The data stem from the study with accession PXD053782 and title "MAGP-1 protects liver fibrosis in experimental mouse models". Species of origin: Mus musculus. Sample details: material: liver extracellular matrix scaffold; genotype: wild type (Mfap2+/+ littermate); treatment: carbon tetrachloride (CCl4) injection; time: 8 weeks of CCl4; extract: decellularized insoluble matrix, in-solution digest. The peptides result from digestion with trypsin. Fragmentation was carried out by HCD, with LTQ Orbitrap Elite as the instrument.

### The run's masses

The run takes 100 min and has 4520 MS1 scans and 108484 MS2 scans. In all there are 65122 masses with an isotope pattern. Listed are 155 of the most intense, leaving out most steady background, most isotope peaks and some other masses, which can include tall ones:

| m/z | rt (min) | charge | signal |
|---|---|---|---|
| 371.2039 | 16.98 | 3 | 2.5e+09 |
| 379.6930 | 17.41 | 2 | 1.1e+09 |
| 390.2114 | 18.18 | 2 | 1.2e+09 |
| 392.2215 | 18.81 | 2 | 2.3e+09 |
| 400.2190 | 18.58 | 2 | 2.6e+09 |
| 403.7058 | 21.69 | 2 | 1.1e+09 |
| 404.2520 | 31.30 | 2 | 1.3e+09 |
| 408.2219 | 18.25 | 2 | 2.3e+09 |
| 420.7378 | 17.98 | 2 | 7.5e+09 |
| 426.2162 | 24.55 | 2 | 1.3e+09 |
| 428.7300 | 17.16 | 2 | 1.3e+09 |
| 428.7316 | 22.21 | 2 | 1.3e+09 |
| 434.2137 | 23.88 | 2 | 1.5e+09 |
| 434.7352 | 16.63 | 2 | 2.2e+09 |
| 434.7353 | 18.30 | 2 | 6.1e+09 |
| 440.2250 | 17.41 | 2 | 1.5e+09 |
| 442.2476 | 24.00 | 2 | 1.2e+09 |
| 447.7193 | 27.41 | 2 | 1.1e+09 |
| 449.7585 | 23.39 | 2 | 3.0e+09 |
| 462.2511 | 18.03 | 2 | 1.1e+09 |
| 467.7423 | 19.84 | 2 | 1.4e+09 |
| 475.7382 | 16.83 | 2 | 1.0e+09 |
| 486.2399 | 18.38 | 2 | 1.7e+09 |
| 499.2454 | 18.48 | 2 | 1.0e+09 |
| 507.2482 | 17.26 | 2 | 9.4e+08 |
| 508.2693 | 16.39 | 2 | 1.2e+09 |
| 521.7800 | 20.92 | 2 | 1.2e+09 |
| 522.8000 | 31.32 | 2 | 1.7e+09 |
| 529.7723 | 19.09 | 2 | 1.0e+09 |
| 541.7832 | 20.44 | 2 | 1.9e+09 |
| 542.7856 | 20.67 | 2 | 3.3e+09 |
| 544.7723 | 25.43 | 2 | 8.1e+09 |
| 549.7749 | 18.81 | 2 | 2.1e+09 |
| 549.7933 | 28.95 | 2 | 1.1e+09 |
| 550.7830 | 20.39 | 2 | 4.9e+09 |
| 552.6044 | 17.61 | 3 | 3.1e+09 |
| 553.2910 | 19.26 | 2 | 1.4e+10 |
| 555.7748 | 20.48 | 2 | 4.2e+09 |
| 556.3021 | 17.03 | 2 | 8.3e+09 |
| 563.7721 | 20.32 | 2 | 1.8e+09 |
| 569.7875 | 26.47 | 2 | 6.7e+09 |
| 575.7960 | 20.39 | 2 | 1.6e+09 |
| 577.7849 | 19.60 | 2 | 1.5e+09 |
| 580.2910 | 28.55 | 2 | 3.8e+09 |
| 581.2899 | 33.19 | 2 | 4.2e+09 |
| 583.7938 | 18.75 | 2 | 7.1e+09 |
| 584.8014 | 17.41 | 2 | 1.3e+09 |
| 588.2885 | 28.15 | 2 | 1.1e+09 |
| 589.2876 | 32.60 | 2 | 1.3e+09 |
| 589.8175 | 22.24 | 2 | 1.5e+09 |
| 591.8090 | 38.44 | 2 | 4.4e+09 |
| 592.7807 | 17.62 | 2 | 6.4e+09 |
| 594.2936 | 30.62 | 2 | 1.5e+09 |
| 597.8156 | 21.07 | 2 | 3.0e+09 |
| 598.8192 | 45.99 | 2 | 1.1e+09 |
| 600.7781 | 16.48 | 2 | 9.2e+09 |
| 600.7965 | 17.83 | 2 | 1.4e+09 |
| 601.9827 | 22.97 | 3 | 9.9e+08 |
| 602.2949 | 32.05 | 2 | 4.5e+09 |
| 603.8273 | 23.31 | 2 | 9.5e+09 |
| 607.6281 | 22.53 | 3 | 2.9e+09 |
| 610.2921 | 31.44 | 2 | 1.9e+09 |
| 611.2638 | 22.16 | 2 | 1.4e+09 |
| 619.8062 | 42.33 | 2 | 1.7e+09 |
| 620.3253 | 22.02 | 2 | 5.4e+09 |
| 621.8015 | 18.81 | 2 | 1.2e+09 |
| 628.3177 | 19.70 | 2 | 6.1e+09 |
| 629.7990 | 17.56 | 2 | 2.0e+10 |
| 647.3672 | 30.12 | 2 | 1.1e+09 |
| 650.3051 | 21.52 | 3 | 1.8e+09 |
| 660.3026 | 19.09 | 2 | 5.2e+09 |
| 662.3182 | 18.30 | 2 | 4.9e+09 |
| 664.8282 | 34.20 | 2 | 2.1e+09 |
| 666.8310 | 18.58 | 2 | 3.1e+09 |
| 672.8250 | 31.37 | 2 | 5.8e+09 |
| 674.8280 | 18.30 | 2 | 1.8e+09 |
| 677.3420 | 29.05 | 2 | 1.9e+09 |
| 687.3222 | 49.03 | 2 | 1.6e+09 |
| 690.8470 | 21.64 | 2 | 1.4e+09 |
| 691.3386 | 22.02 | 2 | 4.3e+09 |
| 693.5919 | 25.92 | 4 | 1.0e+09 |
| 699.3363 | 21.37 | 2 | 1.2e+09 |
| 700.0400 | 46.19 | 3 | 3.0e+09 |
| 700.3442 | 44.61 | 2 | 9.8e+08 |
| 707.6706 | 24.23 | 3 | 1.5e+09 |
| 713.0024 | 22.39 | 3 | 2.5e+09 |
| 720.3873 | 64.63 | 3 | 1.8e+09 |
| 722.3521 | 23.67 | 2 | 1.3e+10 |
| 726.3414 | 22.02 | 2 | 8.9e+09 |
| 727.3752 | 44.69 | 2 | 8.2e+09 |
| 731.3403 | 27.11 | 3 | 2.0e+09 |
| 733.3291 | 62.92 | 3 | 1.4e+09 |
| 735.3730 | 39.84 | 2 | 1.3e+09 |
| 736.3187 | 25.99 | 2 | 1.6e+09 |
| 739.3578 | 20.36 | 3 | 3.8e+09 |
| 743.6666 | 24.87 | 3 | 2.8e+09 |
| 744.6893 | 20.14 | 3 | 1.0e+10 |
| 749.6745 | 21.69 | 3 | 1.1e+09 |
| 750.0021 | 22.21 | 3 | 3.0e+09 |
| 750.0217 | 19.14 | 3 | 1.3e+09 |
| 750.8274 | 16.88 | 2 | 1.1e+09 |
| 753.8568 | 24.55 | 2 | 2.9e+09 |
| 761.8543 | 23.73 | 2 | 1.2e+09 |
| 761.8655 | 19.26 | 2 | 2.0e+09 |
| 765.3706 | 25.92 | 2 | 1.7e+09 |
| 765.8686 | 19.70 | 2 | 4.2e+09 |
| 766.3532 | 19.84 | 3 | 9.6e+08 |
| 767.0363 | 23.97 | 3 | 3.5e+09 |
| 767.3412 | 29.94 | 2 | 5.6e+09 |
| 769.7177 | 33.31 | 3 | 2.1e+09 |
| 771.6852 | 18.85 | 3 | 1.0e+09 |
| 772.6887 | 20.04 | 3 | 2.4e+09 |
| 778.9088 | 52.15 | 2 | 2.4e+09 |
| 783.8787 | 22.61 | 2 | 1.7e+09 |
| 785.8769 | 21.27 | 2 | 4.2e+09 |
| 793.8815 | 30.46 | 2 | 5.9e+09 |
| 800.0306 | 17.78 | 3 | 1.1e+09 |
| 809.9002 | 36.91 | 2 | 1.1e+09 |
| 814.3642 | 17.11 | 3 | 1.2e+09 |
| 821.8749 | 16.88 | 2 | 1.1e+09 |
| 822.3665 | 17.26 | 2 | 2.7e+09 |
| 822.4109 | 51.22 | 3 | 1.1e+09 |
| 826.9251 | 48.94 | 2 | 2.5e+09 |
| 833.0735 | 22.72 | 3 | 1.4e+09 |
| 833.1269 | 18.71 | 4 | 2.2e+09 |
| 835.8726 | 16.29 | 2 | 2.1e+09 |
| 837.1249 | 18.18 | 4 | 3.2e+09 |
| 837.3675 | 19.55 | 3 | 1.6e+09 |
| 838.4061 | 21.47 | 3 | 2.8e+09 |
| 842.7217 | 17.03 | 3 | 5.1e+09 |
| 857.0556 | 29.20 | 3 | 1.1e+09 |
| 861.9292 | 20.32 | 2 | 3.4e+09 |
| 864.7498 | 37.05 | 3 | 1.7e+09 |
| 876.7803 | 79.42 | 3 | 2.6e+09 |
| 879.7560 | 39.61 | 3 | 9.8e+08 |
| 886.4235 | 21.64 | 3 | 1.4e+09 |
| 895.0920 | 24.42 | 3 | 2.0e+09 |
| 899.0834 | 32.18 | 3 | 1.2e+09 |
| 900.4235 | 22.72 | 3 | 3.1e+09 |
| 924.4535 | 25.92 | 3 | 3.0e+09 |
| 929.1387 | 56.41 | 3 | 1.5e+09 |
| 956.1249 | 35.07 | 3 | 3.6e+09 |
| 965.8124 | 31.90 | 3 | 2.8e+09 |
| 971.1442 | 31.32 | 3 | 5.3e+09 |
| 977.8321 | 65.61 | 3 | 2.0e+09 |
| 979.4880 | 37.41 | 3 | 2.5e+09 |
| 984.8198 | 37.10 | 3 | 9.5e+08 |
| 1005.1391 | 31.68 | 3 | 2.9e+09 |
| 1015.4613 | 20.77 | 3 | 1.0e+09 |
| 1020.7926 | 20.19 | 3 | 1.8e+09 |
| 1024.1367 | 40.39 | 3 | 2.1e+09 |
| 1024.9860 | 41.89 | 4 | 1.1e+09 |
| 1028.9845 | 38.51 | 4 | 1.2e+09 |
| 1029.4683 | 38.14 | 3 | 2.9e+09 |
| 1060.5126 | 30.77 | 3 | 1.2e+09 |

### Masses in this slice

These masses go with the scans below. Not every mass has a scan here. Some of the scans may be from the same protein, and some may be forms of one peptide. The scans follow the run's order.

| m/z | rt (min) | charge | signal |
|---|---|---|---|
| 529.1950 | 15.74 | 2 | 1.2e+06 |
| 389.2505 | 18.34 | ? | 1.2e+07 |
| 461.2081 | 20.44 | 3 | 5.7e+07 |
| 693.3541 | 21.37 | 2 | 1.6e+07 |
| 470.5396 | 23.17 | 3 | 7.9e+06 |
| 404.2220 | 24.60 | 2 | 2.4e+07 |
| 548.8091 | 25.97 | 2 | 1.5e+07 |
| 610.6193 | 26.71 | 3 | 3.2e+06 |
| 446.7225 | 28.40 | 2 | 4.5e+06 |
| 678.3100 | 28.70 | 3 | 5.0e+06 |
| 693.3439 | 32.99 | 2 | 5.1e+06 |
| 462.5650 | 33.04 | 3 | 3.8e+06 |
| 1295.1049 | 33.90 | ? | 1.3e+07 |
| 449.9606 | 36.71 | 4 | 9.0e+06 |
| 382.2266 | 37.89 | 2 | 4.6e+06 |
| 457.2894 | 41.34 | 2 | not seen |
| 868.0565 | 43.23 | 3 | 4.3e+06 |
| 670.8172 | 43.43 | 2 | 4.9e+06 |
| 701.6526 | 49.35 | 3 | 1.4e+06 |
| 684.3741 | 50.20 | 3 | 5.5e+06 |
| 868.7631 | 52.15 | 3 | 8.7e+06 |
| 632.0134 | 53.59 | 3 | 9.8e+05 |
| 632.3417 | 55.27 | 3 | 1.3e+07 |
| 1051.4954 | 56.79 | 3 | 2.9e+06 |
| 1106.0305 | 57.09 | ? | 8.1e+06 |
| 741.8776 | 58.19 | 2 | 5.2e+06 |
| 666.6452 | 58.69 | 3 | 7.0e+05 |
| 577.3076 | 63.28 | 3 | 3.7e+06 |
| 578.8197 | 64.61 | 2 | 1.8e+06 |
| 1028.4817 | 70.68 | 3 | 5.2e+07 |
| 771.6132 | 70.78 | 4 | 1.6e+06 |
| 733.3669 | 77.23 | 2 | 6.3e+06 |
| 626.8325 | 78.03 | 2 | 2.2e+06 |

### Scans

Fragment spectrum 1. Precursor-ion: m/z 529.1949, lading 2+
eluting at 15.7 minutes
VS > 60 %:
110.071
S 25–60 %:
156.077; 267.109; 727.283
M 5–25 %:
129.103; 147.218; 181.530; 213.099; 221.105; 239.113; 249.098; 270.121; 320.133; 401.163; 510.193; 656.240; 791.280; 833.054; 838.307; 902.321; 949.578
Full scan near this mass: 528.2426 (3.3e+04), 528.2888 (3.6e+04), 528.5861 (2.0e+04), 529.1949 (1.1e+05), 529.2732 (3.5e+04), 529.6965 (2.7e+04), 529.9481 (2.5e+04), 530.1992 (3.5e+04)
Call: HEAGDM[Oxidation]MGGH
Probability correct: 80%
Close rivals: HEAGDMM[Oxidation]GGH (prob. 15%)
Fragment assignments (first sequence): 110.071: immonium H, 156.077: y1, 267.109: b2, 727.283: y8-CH4SO, 239.113: a2, 213.099: y2, 249.098: b2-H2O, 270.121: y3, 791.280: y8, 902.321: b9, 320.133: b3-H2O, 401.163: y4, 510.193: b5

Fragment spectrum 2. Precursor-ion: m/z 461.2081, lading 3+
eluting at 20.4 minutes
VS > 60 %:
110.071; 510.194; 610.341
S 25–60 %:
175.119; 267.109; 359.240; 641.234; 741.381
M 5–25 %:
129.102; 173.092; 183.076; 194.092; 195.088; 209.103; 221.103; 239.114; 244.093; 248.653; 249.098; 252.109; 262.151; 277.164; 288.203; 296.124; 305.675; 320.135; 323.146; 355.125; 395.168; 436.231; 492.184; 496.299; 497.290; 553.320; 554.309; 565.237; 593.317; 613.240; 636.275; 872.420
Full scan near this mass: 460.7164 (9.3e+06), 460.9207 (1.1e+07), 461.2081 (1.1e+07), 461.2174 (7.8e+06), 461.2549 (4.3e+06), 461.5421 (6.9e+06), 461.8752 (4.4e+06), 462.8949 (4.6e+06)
Call: HEAGDMMGGHAIR
Probability correct: 99%
Fragment assignments: 110.071: immonium H, 610.341: y6, 510.194: b5, 267.109: b2, 359.240: y3, 741.381: y7, 175.119: y1, 641.234: b6, 239.114: a2, 323.146: int(GGHA), 248.653: y4++, 553.320: y5, 252.109: int(GGH), 244.093: int(AGD), 249.098: b2-H2O, 496.299: y4, 288.203: y2, 320.135: b3-H2O, 872.420: y8, 305.675: y6++, 492.184: b5-H2O, 593.317: y6-NH3, 209.103: int(HA), 613.240: a6, 195.088: int(GH), 395.168: b4, 277.164: y5++

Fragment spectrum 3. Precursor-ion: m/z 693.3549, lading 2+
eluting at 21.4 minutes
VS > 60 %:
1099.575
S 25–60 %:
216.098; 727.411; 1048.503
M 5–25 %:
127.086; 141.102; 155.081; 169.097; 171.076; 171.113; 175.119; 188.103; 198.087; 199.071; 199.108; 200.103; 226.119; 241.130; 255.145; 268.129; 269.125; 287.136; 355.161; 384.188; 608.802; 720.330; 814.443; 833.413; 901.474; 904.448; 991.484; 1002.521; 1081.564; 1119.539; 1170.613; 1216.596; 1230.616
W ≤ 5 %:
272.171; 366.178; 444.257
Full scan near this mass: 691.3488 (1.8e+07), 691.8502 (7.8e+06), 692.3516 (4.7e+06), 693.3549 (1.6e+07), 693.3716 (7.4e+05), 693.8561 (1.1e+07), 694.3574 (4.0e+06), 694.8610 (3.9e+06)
Call: NTAPTSSPSVTAPR
Probability correct: 99%
Fragment assignments: 1099.575: y11, 216.098: b2, 727.411: y7, 901.474: y9, 1002.521: y10, 198.087: b2-H2O, 814.443: y8, 141.102: int(AP-CO), 269.125: b3-H2O, 199.071: b2-NH3, 169.097: int(AP), 1170.613: y12, 171.113: int(PT-CO), 188.103: a2, 175.119: y1, 287.136: b3, 199.108: int(PT), 384.188: b4, 1081.564: y11-H2O, 255.145: y2-NH3, 272.171: y2, 366.178: b4-H2O, 444.257: y4

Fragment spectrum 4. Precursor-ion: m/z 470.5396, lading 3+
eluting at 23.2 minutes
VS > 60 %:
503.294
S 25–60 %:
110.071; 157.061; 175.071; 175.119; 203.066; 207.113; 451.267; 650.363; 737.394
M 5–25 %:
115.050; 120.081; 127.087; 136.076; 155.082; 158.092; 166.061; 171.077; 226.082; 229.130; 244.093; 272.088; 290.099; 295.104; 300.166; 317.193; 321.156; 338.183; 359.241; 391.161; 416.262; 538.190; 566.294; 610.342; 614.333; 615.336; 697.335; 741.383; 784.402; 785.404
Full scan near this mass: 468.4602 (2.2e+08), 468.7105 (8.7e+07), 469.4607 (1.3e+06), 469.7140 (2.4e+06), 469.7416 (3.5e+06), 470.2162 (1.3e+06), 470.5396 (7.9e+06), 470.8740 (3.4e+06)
Compared with scan 2, this peptide measures about 27.99 Da heavier. Shared peaks include that scan's y1, y3, y6 and y7. Shifted by that mass: scan 2's b2 to 295.104, b5 to 538.190.
Call: [Formyl]-HEAGDMMGGHAIR
Probability correct: 85%
Fragment assignments: 175.119: y1, 110.071: immonium H, 610.342: y6, 166.061: b1, 538.190: b5, 158.092: y1-NH3, 295.104: b2, 359.241: y3, 741.383: y7, 244.093: int(AGD)

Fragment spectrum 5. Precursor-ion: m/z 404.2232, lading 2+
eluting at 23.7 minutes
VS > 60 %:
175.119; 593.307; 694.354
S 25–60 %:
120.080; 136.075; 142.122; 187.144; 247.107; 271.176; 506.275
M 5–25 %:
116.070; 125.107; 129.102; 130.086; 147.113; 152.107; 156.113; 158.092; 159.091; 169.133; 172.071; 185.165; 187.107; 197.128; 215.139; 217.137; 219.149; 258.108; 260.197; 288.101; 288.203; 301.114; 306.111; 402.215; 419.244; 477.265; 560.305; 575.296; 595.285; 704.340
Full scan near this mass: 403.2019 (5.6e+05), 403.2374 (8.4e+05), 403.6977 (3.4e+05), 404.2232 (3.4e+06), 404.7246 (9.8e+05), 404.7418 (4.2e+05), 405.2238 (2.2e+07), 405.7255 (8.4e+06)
Call: LTSSMLR
Probability correct: 99%
Fragment assignments: 593.307: y5, 694.354: y6, 175.119: y1, 187.144: a2, 506.275: y4, 271.176: y2-NH3, 158.092: y1-NH3, 288.101: int(SSM-H2O), 197.128: b2-H2O, 288.203: y2, 419.244: y3, 306.111: int(SSM), 215.139: b2, 402.215: y3-NH3, 575.296: y5-H2O

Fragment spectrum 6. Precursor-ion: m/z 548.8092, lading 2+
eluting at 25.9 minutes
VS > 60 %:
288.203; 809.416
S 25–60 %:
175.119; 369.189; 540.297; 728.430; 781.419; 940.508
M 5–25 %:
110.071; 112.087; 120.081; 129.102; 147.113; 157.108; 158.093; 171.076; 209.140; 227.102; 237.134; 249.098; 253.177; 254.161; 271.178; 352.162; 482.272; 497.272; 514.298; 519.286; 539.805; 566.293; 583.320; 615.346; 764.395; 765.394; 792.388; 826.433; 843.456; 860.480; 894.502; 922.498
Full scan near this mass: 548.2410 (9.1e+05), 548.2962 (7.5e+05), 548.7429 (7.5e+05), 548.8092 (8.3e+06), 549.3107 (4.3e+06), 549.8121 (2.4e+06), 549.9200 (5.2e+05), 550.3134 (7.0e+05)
Call: RPDITPELR
Probability correct: 99%
Fragment assignments: 288.203: y2, 809.416: b7, 175.119: y1, 728.430: y6, 369.189: b3, 540.297: precursor-NH3++, 940.508: y8, 781.419: a7, 843.456: y7, 157.108: y1-H2O, 583.320: b5, 792.388: b7-NH3, 254.161: b2, 271.178: y2-NH3, 514.298: y4, 497.272: y4-NH3, 922.498: b8, 158.093: y1-NH3, 826.433: y7-NH3, 112.087: immonium R-NH3, 352.162: b3-NH3, 482.272: b4, 894.502: a8, 237.134: b2-NH3, 615.346: y5, 539.805: precursor-H2O++, 566.293: b5-NH3, 227.102: int(PE)

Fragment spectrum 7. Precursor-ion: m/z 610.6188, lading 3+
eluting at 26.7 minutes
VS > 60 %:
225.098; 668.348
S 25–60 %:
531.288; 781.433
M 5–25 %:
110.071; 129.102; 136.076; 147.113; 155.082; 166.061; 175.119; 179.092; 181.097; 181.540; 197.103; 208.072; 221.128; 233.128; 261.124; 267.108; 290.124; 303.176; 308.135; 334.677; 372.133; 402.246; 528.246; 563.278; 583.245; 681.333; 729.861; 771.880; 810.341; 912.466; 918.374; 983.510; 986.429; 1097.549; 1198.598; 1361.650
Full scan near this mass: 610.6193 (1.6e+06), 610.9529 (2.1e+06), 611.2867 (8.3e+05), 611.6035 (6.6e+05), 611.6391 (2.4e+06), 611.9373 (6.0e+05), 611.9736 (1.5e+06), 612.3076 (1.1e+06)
Call: SHM[Oxidation]PYTNAMIHEVQR
Probability correct: 99%
Fragment assignments: 225.098: b2, 668.348: y5, 781.433: y6, 531.288: y4, 175.119: y1, 233.128: int(PY-CO), 912.466: y7, 1198.598: y10, 402.246: y3, 110.071: immonium H, 372.133: b3, 308.135: b3-CH4SO, 334.677: y5++, 1097.549: y9, 983.510: y8, 261.124: int(PY), 197.103: a2, 136.076: immonium Y, 1361.650: y11, 729.861: y12++, 267.108: int(HE), 303.176: y2, 918.374: b8, 681.333: y11++

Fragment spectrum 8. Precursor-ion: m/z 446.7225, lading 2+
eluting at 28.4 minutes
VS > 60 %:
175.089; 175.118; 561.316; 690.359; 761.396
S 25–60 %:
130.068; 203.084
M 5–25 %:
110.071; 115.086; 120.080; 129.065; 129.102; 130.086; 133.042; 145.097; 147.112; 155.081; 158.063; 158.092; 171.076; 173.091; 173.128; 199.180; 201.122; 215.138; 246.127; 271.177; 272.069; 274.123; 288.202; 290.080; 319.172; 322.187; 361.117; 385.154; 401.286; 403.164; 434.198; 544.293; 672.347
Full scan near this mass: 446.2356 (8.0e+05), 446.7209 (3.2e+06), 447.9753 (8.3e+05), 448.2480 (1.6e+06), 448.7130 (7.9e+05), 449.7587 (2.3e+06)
Call: MAEC[Carbamidomethyl]LIR
Probability correct: 99%
Fragment assignments: 761.396: y6, 690.359: y5, 175.089: a2, 175.118: y1, 561.316: y4, 203.084: b2, 288.202: y2, 401.286: y3, 672.347: y5-H2O, 271.177: y2-NH3, 361.117: int(AEC[Carbamidomethyl]), 158.092: y1-NH3, 274.123: int(C[Carbamidomethyl]L), 403.164: int(EC[Carbamidomethyl]L), 290.080: int(EC[Carbamidomethyl]), 246.127: int(C[Carbamidomethyl]L-CO), 133.042: immonium C(cam), 272.069: int(EC[Carbamidomethyl]-H2O), 544.293: y4-NH3, 385.154: int(EC[Carbamidomethyl]L-H2O)

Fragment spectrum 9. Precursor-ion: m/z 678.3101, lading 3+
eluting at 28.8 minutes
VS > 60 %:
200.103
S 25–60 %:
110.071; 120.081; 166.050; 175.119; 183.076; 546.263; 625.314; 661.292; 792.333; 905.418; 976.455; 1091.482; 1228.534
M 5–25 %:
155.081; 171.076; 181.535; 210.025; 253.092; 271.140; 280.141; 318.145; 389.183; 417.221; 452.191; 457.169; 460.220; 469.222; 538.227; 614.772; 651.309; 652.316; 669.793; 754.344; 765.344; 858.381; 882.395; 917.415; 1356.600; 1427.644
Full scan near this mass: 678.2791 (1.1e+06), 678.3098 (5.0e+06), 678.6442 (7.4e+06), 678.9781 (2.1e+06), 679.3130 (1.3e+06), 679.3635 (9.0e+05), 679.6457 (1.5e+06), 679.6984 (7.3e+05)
Call: AQASFTAQHDALMDENQR
Probability correct: 99%
Fragment assignments: 200.103: b2, 976.455: y8, 1091.482: y9, 183.076: b2-NH3, 546.263: y4, 792.333: y6, 1228.534: y10, 661.292: y5, 120.081: immonium F, 905.418: y7, 175.119: y1, 110.071: immonium H, 614.772: y10++, 917.415: y16++, 271.140: b3, 417.221: y3, 669.793: y11-H2O++, 1356.600: y11, 253.092: int(HD), 1427.644: y12, 452.191: int(AQHD)

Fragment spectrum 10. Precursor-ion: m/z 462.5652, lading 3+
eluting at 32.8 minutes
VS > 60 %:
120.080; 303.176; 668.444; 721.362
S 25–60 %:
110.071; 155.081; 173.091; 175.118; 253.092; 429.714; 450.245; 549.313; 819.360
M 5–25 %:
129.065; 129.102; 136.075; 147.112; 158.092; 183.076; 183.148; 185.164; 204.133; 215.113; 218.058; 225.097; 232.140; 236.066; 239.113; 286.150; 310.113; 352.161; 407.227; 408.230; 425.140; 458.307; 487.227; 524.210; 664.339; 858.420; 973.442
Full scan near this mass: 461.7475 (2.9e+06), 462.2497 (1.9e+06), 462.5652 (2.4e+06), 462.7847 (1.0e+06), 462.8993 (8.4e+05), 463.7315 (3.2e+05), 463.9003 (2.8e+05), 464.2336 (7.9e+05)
Call: EALVDHGDVFAGR
Probability correct: 99%
Fragment assignments: 721.362: y7, 120.080: immonium F, 303.176: y3, 450.245: y4, 110.071: immonium H, 549.313: y5, 253.092: int(DH), 175.118: y1, 819.360: b8-H2O, 173.091: a2, 429.714: y8++, 664.339: y6, 232.140: y2, 425.140: int(DHGD), 310.113: int(DHG), 183.076: b2-H2O, 858.420: y8, 225.097: int(DH-CO), 215.113: y2-NH3, 158.092: y1-NH3, 352.161: int(VDH), 129.065: int(AG), 286.150: y3-NH3, 973.442: y9, 487.227: y9++

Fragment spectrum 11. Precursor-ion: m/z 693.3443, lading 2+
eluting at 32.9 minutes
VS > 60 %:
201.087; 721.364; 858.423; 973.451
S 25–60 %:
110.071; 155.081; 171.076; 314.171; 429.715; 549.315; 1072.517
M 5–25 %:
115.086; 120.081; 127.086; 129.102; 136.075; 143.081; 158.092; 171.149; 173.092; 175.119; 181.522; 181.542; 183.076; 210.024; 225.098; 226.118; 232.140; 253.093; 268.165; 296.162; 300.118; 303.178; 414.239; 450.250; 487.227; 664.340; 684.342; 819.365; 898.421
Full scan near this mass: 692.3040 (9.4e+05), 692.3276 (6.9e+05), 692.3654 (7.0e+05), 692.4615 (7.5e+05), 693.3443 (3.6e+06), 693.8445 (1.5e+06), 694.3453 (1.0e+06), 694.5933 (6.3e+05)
Same neutral mass as scan 10, at another charge and at about the same time. The peaks in common include scan 10's y4, y5, y6, y7, y8, y8++, y9 and y9++.
Call: EALVDHGDVFAGR
Probability correct: 99%
Fragment assignments: 858.423: y8, 201.087: b2, 721.364: y7, 973.451: y9, 549.315: y5, 1072.517: y10, 314.171: b3, 110.071: immonium H, 429.715: y8++, 173.092: a2, 175.119: y1, 664.340: y6, 120.081: immonium F, 487.227: y9++, 296.162: b3-H2O, 684.342: precursor-H2O++, 183.076: b2-H2O, 450.250: y4, 253.093: int(DH), 303.178: y3, 158.092: y1-NH3, 225.098: int(DH-CO), 232.140: y2, 819.365: b8-H2O

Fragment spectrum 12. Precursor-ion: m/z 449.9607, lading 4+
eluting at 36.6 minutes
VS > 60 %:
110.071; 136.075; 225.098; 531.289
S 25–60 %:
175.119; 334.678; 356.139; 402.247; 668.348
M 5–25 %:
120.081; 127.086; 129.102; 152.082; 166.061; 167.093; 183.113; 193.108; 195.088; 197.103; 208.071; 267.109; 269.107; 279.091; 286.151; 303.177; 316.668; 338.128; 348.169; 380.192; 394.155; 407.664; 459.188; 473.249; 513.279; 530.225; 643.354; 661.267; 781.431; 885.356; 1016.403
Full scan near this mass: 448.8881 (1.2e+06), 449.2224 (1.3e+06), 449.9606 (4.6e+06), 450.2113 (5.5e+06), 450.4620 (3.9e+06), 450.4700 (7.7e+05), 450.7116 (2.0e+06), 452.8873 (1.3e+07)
Relative to scan 7, the neutral mass is about 33.02 Da lighter. Shared peaks include that scan's b2, y1, y2, y3, y4, y5, y5++ and y6. Shifted by that mass: scan 7's b8 to 885.356.
Call: SHMPYTN[Ammonia-loss]AMIHEVQR
Probability correct: 70%
Fragment assignments: 110.071: immonium H, 531.289: y4, 225.098: b2, 136.075: immonium Y, 668.348: y5, 402.247: y3, 334.678: y5++, 175.119: y1, 356.139: b3, 781.431: y6, 661.267: int(PYTN[Ammonia-loss]AM), 286.151: y2-NH3, 303.177: y2, 530.225: int(PYTN[Ammonia-loss]A), 267.109: int(HE), 197.103: a2, 885.356: b8, 338.128: b3-H2O, 269.107: int(HM), 407.664: b7++, 459.188: int(PYTN[Ammonia-loss]), 513.279: y4-H2O, 1016.403: b9, 380.192: int(IHE)

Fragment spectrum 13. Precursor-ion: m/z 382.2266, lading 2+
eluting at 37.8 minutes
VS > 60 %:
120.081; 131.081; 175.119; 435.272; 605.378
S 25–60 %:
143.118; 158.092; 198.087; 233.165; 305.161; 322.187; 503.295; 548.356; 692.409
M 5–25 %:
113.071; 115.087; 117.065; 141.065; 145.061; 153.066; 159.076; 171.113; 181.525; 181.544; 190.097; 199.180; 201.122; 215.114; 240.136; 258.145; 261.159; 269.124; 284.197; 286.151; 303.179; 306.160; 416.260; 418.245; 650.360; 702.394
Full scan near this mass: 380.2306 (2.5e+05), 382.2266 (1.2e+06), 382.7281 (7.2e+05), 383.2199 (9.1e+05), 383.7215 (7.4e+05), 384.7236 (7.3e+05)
Call: ASGLLFR
Probability correct: 99%
Fragment assignments: 605.378: y5, 175.119: y1, 435.272: y3, 120.081: immonium F, 131.081: a2, 322.187: y2, 692.409: y6, 305.161: y2-NH3, 233.165: int(LF-CO), 143.118: int(GL-CO), 548.356: y4, 198.087: b3-H2O, 158.092: y1-NH3, 159.076: b2, 284.197: int(GLL), 141.065: b2-H2O, 258.145: int(SGL), 418.245: y3-NH3, 171.113: int(GL), 261.159: int(LF), 117.065: int(SG-CO), 145.061: int(SG), 240.136: int(SGL-H2O)

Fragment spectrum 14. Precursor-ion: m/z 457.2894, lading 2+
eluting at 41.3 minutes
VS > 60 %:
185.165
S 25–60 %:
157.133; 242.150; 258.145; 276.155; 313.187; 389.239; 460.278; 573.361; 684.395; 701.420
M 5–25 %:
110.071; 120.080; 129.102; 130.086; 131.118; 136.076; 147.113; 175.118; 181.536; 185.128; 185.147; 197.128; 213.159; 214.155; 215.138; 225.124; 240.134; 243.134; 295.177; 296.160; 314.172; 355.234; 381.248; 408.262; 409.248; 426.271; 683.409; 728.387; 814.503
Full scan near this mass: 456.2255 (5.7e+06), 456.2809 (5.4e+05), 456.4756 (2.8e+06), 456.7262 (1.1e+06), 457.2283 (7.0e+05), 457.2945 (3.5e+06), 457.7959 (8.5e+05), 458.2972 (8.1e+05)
Call: VLQLALEK
Probability correct: 99%
Fragment assignments: 185.165: a2, 242.150: int(LQ), 460.278: y4, 573.361: y5, 684.395: y6-NH3, 313.187: int(QLA), 701.420: y6, 276.155: y2, 389.239: y3, 157.133: int(LA-CO), 258.145: y2-H2O, 129.102: y1-H2O, 147.113: y1, 185.128: int(LA), 213.159: b2, 814.503: y7, 683.409: y6-H2O, 130.086: y1-NH3, 426.271: int(LQLA), 214.155: int(LQ-CO), 243.134: int(LE), 225.124: int(LE-H2O), 355.234: int(LQL), 314.172: int(ALE), 296.160: int(ALE-H2O), 215.138: int(LE-CO)

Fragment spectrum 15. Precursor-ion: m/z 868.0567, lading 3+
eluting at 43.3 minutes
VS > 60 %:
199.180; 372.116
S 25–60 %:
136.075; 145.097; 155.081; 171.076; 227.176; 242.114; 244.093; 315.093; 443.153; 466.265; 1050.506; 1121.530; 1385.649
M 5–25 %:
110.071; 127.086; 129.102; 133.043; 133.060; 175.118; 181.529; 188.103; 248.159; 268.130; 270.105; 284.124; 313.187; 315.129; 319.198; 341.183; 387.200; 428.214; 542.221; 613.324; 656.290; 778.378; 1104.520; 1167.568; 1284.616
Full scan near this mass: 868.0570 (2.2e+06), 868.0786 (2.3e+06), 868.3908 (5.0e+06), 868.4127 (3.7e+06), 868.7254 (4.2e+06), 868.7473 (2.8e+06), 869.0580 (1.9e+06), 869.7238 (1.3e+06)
Call: ILDQAC[Carbamidomethyl]GTDN[Deamidated]QTYASSC[Carbamidomethyl]HLFATK
Probability correct: 55%
Close rivals: ILDQ[Deamidated]AC[Carbamidomethyl]GTDNQTYASSC[Carbamidomethyl]HLFATK (prob. 20%); ILDQAC[Carbamidomethyl]GTDNQ[Deamidated]TYASSC[Carbamidomethyl]HLFATK (prob. 15%)
Fragment assignments (first sequence): 199.180: a2, 1121.530: y10, 1050.506: y9, 136.075: immonium Y, 466.265: y4, 227.176: b2, 1385.649: y12, 1284.616: y11, 319.198: y3, 129.102: y1-H2O, 315.129: int(DQA), 110.071: immonium H, 428.214: int(LDQA), 248.159: y2, 133.043: immonium C(cam), 1104.520: y10-NH3

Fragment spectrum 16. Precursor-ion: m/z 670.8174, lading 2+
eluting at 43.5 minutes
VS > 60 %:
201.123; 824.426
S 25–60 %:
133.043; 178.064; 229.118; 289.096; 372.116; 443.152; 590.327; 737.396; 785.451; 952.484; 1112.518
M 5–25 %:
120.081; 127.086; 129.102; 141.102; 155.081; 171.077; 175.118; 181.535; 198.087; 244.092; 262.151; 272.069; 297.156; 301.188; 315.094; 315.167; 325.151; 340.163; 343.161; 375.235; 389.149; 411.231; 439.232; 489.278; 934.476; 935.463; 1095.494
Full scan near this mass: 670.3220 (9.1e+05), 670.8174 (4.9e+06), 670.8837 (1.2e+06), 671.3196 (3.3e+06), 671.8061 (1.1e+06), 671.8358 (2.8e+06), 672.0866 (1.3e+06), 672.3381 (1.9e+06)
Call: DIC[Carbamidomethyl]QSFTNLSR
Probability correct: 99%
Fragment assignments: 824.426: y7, 201.123: a2, 133.043: immonium C(cam), 952.484: y8, 737.396: y6, 1112.518: y9, 590.327: y5, 289.096: int(C[Carbamidomethyl]Q), 229.118: b2, 935.463: y8-NH3, 175.118: y1, 262.151: y2, 120.081: immonium F, 297.156: int(NLS-H2O), 489.278: y4, 315.167: int(NLS), 375.235: y3, 934.476: y8-H2O, 389.149: b3, 1095.494: y9-NH3

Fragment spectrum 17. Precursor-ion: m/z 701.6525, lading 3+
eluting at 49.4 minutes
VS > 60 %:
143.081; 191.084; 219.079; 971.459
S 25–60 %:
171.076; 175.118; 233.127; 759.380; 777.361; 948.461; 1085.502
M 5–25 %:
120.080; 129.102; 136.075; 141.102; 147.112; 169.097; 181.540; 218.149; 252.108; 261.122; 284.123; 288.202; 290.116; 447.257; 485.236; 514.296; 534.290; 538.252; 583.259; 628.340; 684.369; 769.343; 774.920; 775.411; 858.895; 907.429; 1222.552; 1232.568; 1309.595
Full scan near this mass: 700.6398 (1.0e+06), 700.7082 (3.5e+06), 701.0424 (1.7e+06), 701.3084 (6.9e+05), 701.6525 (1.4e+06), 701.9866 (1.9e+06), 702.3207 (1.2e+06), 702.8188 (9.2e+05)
Call: SMAPYPFSHNPDMNPELR
Probability correct: 99%
Fragment assignments: 971.459: y8, 191.084: a2, 219.079: b2, 233.127: int(PY-CO), 777.361: y13++, 759.380: y6, 1085.502: y9, 175.118: y1, 583.259: int(PFSHN), 288.202: y2, 261.122: int(PY), 136.075: immonium Y, 169.097: int(AP), 514.296: y4, 1222.552: y10, 141.102: int(AP-CO), 290.116: b3, 858.895: y14++, 120.080: immonium F, 1309.595: y11, 628.340: y5, 252.108: int(HN)

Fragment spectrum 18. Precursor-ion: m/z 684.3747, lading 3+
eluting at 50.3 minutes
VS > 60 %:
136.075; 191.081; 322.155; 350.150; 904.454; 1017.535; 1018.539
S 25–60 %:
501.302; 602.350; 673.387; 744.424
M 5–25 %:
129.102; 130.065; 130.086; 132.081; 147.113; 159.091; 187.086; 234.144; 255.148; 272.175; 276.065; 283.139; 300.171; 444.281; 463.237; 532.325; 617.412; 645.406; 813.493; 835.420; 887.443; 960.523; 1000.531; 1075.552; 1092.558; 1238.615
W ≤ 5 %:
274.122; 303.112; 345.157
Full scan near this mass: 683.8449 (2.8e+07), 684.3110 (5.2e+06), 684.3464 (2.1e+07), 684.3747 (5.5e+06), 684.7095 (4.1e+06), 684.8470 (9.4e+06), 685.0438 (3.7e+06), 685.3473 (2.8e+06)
Call: RVLYLPAYN[Deamidated]C[Carbamidomethyl]TLRPVSK
Probability correct: 90%
Fragment assignments: 136.075: immonium Y, 645.406: b5, 147.113: y1, 532.325: b4, 813.493: b7, 1075.552: y9, 617.412: a5, 1238.615: y10, 234.144: y2, 960.523: y8, 129.102: y1-H2O, 130.086: y1-NH3

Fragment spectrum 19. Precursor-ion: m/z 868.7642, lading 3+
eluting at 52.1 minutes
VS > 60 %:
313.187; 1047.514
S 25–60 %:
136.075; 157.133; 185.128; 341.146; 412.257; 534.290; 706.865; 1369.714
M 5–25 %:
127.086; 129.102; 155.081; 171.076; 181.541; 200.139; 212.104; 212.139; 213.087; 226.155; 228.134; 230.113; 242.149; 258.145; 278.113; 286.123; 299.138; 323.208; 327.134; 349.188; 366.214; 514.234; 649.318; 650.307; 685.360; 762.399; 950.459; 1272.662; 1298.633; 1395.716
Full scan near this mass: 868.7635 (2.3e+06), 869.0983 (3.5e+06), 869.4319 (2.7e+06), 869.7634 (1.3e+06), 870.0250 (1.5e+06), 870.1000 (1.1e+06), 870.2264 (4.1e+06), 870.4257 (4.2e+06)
Call: unassigned

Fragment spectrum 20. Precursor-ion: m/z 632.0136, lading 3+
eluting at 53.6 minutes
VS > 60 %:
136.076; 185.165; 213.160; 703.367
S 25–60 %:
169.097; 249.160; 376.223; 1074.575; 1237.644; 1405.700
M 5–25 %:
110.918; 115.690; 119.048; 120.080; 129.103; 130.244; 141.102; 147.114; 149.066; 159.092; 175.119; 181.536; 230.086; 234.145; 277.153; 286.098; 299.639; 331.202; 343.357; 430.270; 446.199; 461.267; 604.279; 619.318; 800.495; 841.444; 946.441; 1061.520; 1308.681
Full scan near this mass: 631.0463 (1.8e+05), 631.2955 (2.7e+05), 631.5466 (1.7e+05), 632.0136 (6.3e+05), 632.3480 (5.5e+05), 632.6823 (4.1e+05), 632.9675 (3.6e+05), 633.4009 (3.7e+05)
Call: VLYLPAYNC[Carbamidomethyl]TLRPVSK
Probability correct: 99%
Fragment assignments: 703.367: y12++, 185.165: a2, 136.076: immonium Y, 213.160: b2, 376.223: b3, 249.160: int(LY-CO), 169.097: int(PA), 1074.575: y9, 1237.644: y10, 1405.700: y12, 141.102: int(PA-CO), 234.145: y2, 1308.681: b11, 277.153: int(LY), 800.495: y7, 129.103: y1-H2O, 841.444: y14++, 619.318: y10++, 430.270: y4, 147.114: y1

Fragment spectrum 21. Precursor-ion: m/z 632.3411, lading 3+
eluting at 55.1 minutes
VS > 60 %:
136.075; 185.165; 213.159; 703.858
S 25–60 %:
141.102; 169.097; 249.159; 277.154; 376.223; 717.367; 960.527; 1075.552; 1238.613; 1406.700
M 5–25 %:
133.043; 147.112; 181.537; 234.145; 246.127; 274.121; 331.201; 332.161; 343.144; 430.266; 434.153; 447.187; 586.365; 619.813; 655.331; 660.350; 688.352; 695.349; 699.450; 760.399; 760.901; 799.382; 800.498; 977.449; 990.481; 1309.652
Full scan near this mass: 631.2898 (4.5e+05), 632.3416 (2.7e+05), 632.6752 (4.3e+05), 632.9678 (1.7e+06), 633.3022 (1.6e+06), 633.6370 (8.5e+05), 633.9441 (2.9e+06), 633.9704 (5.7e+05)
Compared with scan 20, this peptide measures about 0.98 Da heavier. Recurring here: scan 20's b2, b3, y1, y2, y4 and y7. Moved by the same mass, divided by the ion's charge: scan 20's b11 to 1309.652, y9 to 1075.552, y10 to 1238.613, y10++ to 619.813, y12 to 1406.700.
Call: VLYLPAYN[Deamidated]C[Carbamidomethyl]TLRPVSK
Probability correct: 99%
Fragment assignments: 703.858: y12++, 136.075: immonium Y, 185.165: a2, 213.159: b2, 249.159: int(LY-CO), 169.097: int(PA), 1238.613: y10, 1075.552: y9, 376.223: b3, 960.527: y8, 1406.700: y12, 141.102: int(PA-CO), 277.154: int(LY), 430.266: y4, 1309.652: b11, 447.187: int(PAYN[Deamidated]), 234.145: y2, 619.813: y10++, 586.365: b5, 800.498: y7, 760.901: y13++ iso1, 655.331: y11++, 332.161: int(PAY), 699.450: y6, 147.112: y1, 760.399: y13++, 133.043: immonium C(cam), 695.349: y12-NH3++

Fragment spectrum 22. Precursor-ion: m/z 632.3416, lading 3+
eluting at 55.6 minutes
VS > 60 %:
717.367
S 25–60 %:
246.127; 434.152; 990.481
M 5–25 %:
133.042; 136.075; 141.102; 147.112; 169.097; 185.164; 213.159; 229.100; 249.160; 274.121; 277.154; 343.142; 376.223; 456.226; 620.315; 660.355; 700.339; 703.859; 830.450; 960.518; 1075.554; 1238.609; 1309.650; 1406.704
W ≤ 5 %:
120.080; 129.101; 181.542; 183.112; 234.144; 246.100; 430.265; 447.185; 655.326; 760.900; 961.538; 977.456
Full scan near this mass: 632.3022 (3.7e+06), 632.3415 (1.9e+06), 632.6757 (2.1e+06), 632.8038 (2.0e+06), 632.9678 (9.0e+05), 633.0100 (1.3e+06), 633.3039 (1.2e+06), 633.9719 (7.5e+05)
Same precursor as scan 21. Recurring here: scan 21's y2, y4, y8, y9, y10, y11++, y12 and y12++.
Call: VLYLPAYN[Deamidated]C[Carbamidomethyl]TLRPVSK
Probability correct: 98%
Fragment assignments: 136.075: immonium Y, 703.859: y12++, 185.164: a2, 213.159: b2, 133.042: immonium C(cam), 1075.554: y9, 376.223: b3, 1238.609: y10, 1406.704: y12, 960.518: y8, 1309.650: b11, 147.112: y1, 234.144: y2, 129.101: y1-H2O, 430.265: y4, 655.326: y11++, 447.185: int(PAYN[Deamidated])

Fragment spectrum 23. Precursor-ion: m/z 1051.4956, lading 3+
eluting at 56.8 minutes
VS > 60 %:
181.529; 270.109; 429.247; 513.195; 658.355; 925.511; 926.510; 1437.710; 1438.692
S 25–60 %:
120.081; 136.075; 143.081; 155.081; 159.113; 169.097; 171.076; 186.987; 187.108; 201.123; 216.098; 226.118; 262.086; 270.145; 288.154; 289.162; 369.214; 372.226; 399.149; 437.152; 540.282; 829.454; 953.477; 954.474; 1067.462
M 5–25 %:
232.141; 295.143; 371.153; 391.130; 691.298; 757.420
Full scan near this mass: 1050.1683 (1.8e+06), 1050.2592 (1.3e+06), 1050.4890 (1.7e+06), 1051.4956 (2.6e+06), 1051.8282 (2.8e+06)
Call: SVTVTC[Carbamidomethyl]EFFESQAQVPGDENPAVTQGPQK via the M+2 peak
Probability correct: 90%
Fragment assignments: 658.355: y6, 926.510: y9 iso1, 429.247: y4, 513.195: int(PGDEN), 270.109: int(PGD), 925.511: y9, 1437.710: y14, 270.145: b3-H2O, 120.081: immonium F, 159.113: a2, 369.214: b4-H2O, 288.154: b3, 540.282: y5-NH3, 169.097: b2-H2O, 187.108: b2, 372.226: y3, 437.152: int(C[Carbamidomethyl]EF), 757.420: y7, 391.130: int(TC[Carbamidomethyl]E)

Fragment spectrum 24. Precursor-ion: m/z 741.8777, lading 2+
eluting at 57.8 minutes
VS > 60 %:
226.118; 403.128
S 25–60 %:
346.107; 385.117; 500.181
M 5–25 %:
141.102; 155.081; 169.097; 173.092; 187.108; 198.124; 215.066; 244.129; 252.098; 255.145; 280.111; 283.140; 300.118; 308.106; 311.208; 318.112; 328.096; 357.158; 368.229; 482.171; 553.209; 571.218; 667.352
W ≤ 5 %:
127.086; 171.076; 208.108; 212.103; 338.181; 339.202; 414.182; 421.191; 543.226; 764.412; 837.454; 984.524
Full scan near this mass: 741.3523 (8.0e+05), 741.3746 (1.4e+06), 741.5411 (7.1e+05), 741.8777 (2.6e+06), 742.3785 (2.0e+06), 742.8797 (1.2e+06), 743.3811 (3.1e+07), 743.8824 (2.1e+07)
Call: C[Carbamidomethyl]FLLTSSADVIEK
Probability correct: 40%
Fragment assignments: 280.111: a2, 308.106: b2, 421.191: b3

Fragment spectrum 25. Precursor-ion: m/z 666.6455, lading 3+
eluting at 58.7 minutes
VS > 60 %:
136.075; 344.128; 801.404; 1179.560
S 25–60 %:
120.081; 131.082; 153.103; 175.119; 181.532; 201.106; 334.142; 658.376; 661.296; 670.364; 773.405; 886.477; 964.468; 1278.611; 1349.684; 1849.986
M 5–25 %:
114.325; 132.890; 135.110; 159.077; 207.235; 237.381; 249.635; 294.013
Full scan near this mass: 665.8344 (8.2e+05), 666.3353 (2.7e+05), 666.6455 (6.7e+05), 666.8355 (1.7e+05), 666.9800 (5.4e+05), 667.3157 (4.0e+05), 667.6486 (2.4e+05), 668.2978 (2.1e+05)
Call: SAPMDFAVNTYMSHTGIR
Probability correct: 90%
Fragment assignments: 136.075: immonium Y, 1179.560: y10, 344.128: int(PMD), 801.404: y7, 670.364: y6, 964.468: y8, 175.119: y1, 120.081: immonium F, 334.142: int(DFA), 131.082: a2, 159.077: b2

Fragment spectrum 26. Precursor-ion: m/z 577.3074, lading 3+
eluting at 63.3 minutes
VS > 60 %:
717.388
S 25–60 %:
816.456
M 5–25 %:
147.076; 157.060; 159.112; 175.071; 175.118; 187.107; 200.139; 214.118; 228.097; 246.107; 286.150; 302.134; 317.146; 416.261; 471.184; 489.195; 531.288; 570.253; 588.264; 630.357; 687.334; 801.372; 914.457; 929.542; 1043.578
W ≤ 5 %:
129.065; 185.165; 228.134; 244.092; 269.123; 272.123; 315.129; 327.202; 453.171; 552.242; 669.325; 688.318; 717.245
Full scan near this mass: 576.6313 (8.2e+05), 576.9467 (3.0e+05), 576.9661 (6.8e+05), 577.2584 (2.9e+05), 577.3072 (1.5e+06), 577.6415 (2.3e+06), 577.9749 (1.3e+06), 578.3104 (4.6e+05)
Call: SSAAGDVVNLVSVDIQR
Probability correct: 99%
Fragment assignments: 717.388: y6, 816.456: y7, 416.261: y3, 531.288: y4, 228.097: b3-H2O, 630.357: y5, 588.264: b7, 1043.578: y9, 175.118: y1, 801.372: b9, 570.253: b7-H2O, 159.112: int(VS-CO), 489.195: b6, 147.076: a2, 471.184: b6-H2O, 175.071: b2, 286.150: y2-NH3, 187.107: int(VS), 157.060: b2-H2O, 929.542: y8, 687.334: b8, 302.134: int(SVD), 214.118: int(VN), 246.107: b3, 200.139: int(NL-CO), 914.457: b10, 317.146: b4, 272.123: int(GDV), 327.202: int(VNL), 244.092: int(AGD), 129.065: int(AG), 315.129: int(AAGD), 228.134: int(NL), 669.325: b8-H2O

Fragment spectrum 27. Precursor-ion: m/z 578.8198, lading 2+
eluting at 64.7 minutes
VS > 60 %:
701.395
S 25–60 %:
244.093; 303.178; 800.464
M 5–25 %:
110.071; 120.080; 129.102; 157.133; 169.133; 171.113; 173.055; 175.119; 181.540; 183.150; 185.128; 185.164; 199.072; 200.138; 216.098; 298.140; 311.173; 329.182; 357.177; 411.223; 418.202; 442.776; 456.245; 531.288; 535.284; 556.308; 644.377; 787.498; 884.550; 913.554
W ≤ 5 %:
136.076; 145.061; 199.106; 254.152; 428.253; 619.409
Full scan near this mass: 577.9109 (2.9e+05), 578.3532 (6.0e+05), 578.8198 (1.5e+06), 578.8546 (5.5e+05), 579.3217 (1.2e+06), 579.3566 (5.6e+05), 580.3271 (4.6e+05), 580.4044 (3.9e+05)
Call: N[Deamidated]GALVGLLDGAR
Probability correct: 98%
Fragment assignments: 701.395: y7, 800.464: y8, 244.093: b3, 303.178: y3, 357.177: b4, 173.055: b2, 329.182: a4, 531.288: y5, 216.098: a3, 913.554: y9, 157.133: int(AL-CO), 175.119: y1, 644.377: y6, 171.113: int(GL), 185.128: int(AL), 418.202: y4, 456.245: b5, 428.253: a5, 145.061: a2

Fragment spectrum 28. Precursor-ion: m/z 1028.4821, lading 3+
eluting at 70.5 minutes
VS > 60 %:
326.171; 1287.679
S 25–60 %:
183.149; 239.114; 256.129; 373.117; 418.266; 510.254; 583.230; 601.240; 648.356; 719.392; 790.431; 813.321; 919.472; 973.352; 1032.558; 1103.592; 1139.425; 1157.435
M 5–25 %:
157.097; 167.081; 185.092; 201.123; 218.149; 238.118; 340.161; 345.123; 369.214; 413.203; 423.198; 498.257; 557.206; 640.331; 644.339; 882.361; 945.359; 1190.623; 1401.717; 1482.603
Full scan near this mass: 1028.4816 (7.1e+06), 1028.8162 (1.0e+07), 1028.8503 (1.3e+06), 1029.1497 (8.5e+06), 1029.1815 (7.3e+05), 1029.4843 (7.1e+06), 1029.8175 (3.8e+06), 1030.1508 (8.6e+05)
Call: THTTC[Carbamidomethyl]PDC[Carbamidomethyl]PSPIDLSNPSALEAATESLAK
Probability correct: 99%
Fragment assignments: 326.171: int(PID), 1287.679: y13, 239.114: b2, 601.240: b5, 973.352: b8, 1157.435: b10, 790.431: y8, 919.472: y9, 373.117: int(C[Carbamidomethyl]PD), 1032.558: y10, 583.230: b5-H2O, 648.356: y6, 1139.425: b10-H2O, 719.392: y7, 418.266: y4, 813.321: b7, 510.254: int(PSPID), 1103.592: y11, 256.129: int(PSA), 185.092: int(PS), 238.118: int(PSA-H2O), 167.081: int(PS-H2O), 345.123: int(C[Carbamidomethyl]PS), 201.123: y2-NH3, 340.161: b3, 1190.623: y12, 157.097: int(PS-CO), 498.257: int(PSALE), 218.149: y2, 640.331: int(PIDLSN), 423.198: b4-H2O, 1482.603: b13, 557.206: int(PDC[Carbamidomethyl]PS), 369.214: int(PSAL), 945.359: a8, 644.339: y13++, 413.203: int(SPID), 1401.717: y14

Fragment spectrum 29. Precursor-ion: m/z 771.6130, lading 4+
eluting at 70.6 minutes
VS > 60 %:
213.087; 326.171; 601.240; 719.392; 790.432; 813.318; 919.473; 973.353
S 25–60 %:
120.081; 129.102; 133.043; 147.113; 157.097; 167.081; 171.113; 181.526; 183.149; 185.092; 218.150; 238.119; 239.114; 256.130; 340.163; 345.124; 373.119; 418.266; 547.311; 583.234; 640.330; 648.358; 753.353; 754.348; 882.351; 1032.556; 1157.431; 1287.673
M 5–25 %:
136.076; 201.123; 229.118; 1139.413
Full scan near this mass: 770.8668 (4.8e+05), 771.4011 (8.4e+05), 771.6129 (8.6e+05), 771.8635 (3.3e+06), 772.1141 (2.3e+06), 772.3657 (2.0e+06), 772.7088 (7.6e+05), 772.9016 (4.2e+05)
Same neutral mass as scan 28, in a different charge state and at about the same time. Shared peaks include that scan's y2, y4, y6, y7, y8, y9, y10 and y13.
Call: THTTC[Carbamidomethyl]PDC[Carbamidomethyl]PSPIDLSNPSALEAATESLAK
Probability correct: 99%
Fragment assignments: 790.432: y8, 601.240: b5, 919.473: y9, 973.353: b8, 719.392: y7, 326.171: int(PID), 213.087: int(PD), 813.318: b7, 648.358: y6, 185.092: int(PS), 1032.556: y10, 1287.673: y13, 239.114: b2, 1157.431: b10, 583.234: b5-H2O, 218.150: y2, 373.119: int(C[Carbamidomethyl]PD), 640.330: int(PIDLSN), 157.097: int(PS-CO), 167.081: int(PS-H2O), 133.043: immonium C(cam), 418.266: y4, 147.113: y1, 547.311: y5, 129.102: y1-H2O, 238.119: int(PSA-H2O), 256.130: int(PSA), 345.124: int(C[Carbamidomethyl]PS), 340.163: b3, 1139.413: b10-H2O, 229.118: int(ID), 201.123: y2-NH3

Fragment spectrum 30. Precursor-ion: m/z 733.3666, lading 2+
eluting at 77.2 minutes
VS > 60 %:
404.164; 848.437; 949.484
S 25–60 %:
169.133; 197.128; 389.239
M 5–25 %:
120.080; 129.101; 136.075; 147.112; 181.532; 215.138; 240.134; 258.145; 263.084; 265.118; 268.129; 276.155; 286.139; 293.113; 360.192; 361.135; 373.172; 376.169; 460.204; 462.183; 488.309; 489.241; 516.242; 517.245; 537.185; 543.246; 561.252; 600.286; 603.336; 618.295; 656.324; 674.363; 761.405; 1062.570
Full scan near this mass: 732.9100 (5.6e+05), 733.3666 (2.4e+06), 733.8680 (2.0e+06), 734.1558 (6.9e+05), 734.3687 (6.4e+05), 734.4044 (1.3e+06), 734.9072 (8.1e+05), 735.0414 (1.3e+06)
Call: C[Pyro-carbamidomethyl]FLLTSSADVIEK
Probability correct: 70%
Fragment assignments: 949.484: y9, 404.164: b3, 848.437: y8, 197.128: int(LT-H2O), 389.239: y3, 761.405: y7, 618.295: b5, 215.138: int(LT), 276.155: y2, 488.309: y4, 1062.570: y10, 258.145: y2-H2O, 674.363: y6, 517.245: b4, 120.080: immonium F, 376.169: a3, 286.139: int(ADV), 361.135: int(SSAD), 147.112: y1, 603.336: y5, 263.084: a2, 600.286: b5-H2O, 129.101: y1-H2O, 373.172: int(SADV)

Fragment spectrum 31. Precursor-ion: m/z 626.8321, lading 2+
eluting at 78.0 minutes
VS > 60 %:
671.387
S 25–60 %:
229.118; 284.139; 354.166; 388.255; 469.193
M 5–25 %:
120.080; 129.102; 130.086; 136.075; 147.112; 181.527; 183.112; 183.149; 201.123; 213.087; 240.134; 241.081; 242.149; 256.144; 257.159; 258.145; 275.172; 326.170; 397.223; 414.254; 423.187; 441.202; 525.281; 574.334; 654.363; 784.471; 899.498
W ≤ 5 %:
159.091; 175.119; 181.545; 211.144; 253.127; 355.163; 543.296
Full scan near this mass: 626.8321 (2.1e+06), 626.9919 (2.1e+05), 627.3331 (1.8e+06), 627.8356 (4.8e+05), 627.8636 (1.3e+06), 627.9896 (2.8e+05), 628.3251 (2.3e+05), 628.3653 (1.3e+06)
Call: [Gln->pyro-Glu]-QELDLPWLQK
Probability correct: 99%
Fragment assignments: 671.387: y5, 284.139: int(PW), 469.193: b4, 229.118: int(LD), 354.166: b3, 388.255: y3, 397.223: int(LPW), 258.145: y2-NH3, 256.144: int(PW-CO), 275.172: y2, 525.281: int(PWLQ), 241.081: b2, 899.498: y7, 147.112: y1, 574.334: y4, 326.170: a3, 784.471: y6, 257.159: y2-H2O, 129.102: y1-H2O, 201.123: int(LD-CO), 183.149: int(LP-CO), 242.149: int(LQ), 213.087: a2, 130.086: y1-NH3, 654.363: y5-NH3, 211.144: int(LP), 159.091: immonium W

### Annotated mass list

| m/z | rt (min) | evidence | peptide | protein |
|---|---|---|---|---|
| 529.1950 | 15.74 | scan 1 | HEAGDM[Oxidation]MGGH (site uncertain) | Ctsb |
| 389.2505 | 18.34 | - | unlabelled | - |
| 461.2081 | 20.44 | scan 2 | HEAGDMMGGHAIR | Ctsb |
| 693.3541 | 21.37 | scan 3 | NTAPTSSPSVTAPR | Fetub |
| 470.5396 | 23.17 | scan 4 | [Formyl]-HEAGDMMGGHAIR | Ctsb |
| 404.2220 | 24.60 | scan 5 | LTSSMLR | Abcc6 |
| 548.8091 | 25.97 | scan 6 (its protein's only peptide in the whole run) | RPDITPELR | Orm2 (or a close relative) (rests on one peptide) |
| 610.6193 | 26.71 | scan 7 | SHM[Oxidation]PYTNAMIHEVQR | Cyp2c54 |
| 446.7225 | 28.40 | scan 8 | MAEC[Carbamidomethyl]LIR | Rigi |
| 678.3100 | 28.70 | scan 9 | AQASFTAQHDALMDENQR | Abcc6 |
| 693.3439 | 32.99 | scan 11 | EALVDHGDVFAGR | Cyp2c54 |
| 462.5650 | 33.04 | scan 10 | EALVDHGDVFAGR | Cyp2c54 |
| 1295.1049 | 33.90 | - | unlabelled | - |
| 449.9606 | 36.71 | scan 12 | SHMPYTN[Ammonia-loss]AMIHEVQR (uncertain) | Cyp2c54, if the peptide is right |
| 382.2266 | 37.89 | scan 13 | ASGLLFR | Abcc6 |
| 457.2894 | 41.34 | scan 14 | VLQLALEK | Rigi |
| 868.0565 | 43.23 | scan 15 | ILDQAC[Carbamidomethyl]GTDN[Deamidated]QTYASSC[Carbamidomethyl]HLFATK (uncertain) | Sparcl1 |
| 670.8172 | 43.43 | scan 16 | DIC[Carbamidomethyl]QSFTNLSR | Cyp2c54 |
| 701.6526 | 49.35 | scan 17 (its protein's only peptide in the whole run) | SMAPYPFSHNPDMNPELR | Mideas (rests on one peptide) |
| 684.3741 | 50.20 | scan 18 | RVLYLPAYN[Deamidated]C[Carbamidomethyl]TLRPVSK | Fetub |
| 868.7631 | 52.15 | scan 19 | unlabelled | - |
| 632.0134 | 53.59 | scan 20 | VLYLPAYNC[Carbamidomethyl]TLRPVSK | Fetub |
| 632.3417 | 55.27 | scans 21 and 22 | VLYLPAYN[Deamidated]C[Carbamidomethyl]TLRPVSK | Fetub |
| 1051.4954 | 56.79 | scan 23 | SVTVTC[Carbamidomethyl]EFFESQAQVPGDENPAVTQGPQK via the M+2 peak | Fetub |
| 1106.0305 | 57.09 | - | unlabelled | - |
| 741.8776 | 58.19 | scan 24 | C[Carbamidomethyl]FLLTSSADVIEK (only a guess) | Rigi, if the peptide is right |
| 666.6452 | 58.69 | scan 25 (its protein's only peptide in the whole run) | SAPMDFAVNTYMSHTGIR | Arhgef11 (rests on one peptide) |
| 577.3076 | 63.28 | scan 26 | SSAAGDVVNLVSVDIQR | Abcc6 |
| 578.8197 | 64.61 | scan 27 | N[Deamidated]GALVGLLDGAR | Abcc6 |
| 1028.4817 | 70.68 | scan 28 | THTTC[Carbamidomethyl]PDC[Carbamidomethyl]PSPIDLSNPSALEAATESLAK | Fetub |
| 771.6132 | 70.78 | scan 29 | THTTC[Carbamidomethyl]PDC[Carbamidomethyl]PSPIDLSNPSALEAATESLAK | Fetub |
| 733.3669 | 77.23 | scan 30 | C[Pyro-carbamidomethyl]FLLTSSADVIEK (uncertain) | Rigi, if the peptide is right |
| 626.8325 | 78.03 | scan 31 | [Gln->pyro-Glu]-QELDLPWLQK | Abcc6 |

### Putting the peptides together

- Scans 1, 2 and 4: 2 peptides of Cathepsin B (Ctsb, P10605). These scans cover residues 269-281 of its 339 residues.
- Scans 3, 18, 20, 21, 22, 23, 28 and 29: 5 peptides of Fetuin-B (Fetub, Q9QXC1). These scans cover residues 131-147, 150-178, 258-286 and 291-304 of its 388 residues.
- Scans 5, 9, 13, 26, 27 and 31: 6 peptides of ATP-binding cassette sub-family C member 6 (Abcc6, Q9R1S7). These scans cover residues 401-417, 488-494, 713-722, 842-853, 1011-1017 and 1137-1154 of its 1498 residues.
- Scans 7, 10, 11 and 16: 3 peptides of Cytochrome P450 2C54 (Cyp2c54, Q6XVG2). These scans cover residues 49-59, 85-97 and 343-357 of its 490 residues. Scan 12 may belong here too.
- Scans 8 and 14: 2 peptides of Antiviral innate immune response receptor RIG-I (Rigi, Q6Q899). These scans cover residues 155-161 and 170-177 of its 926 residues. Scans 24 and 30 may belong here too.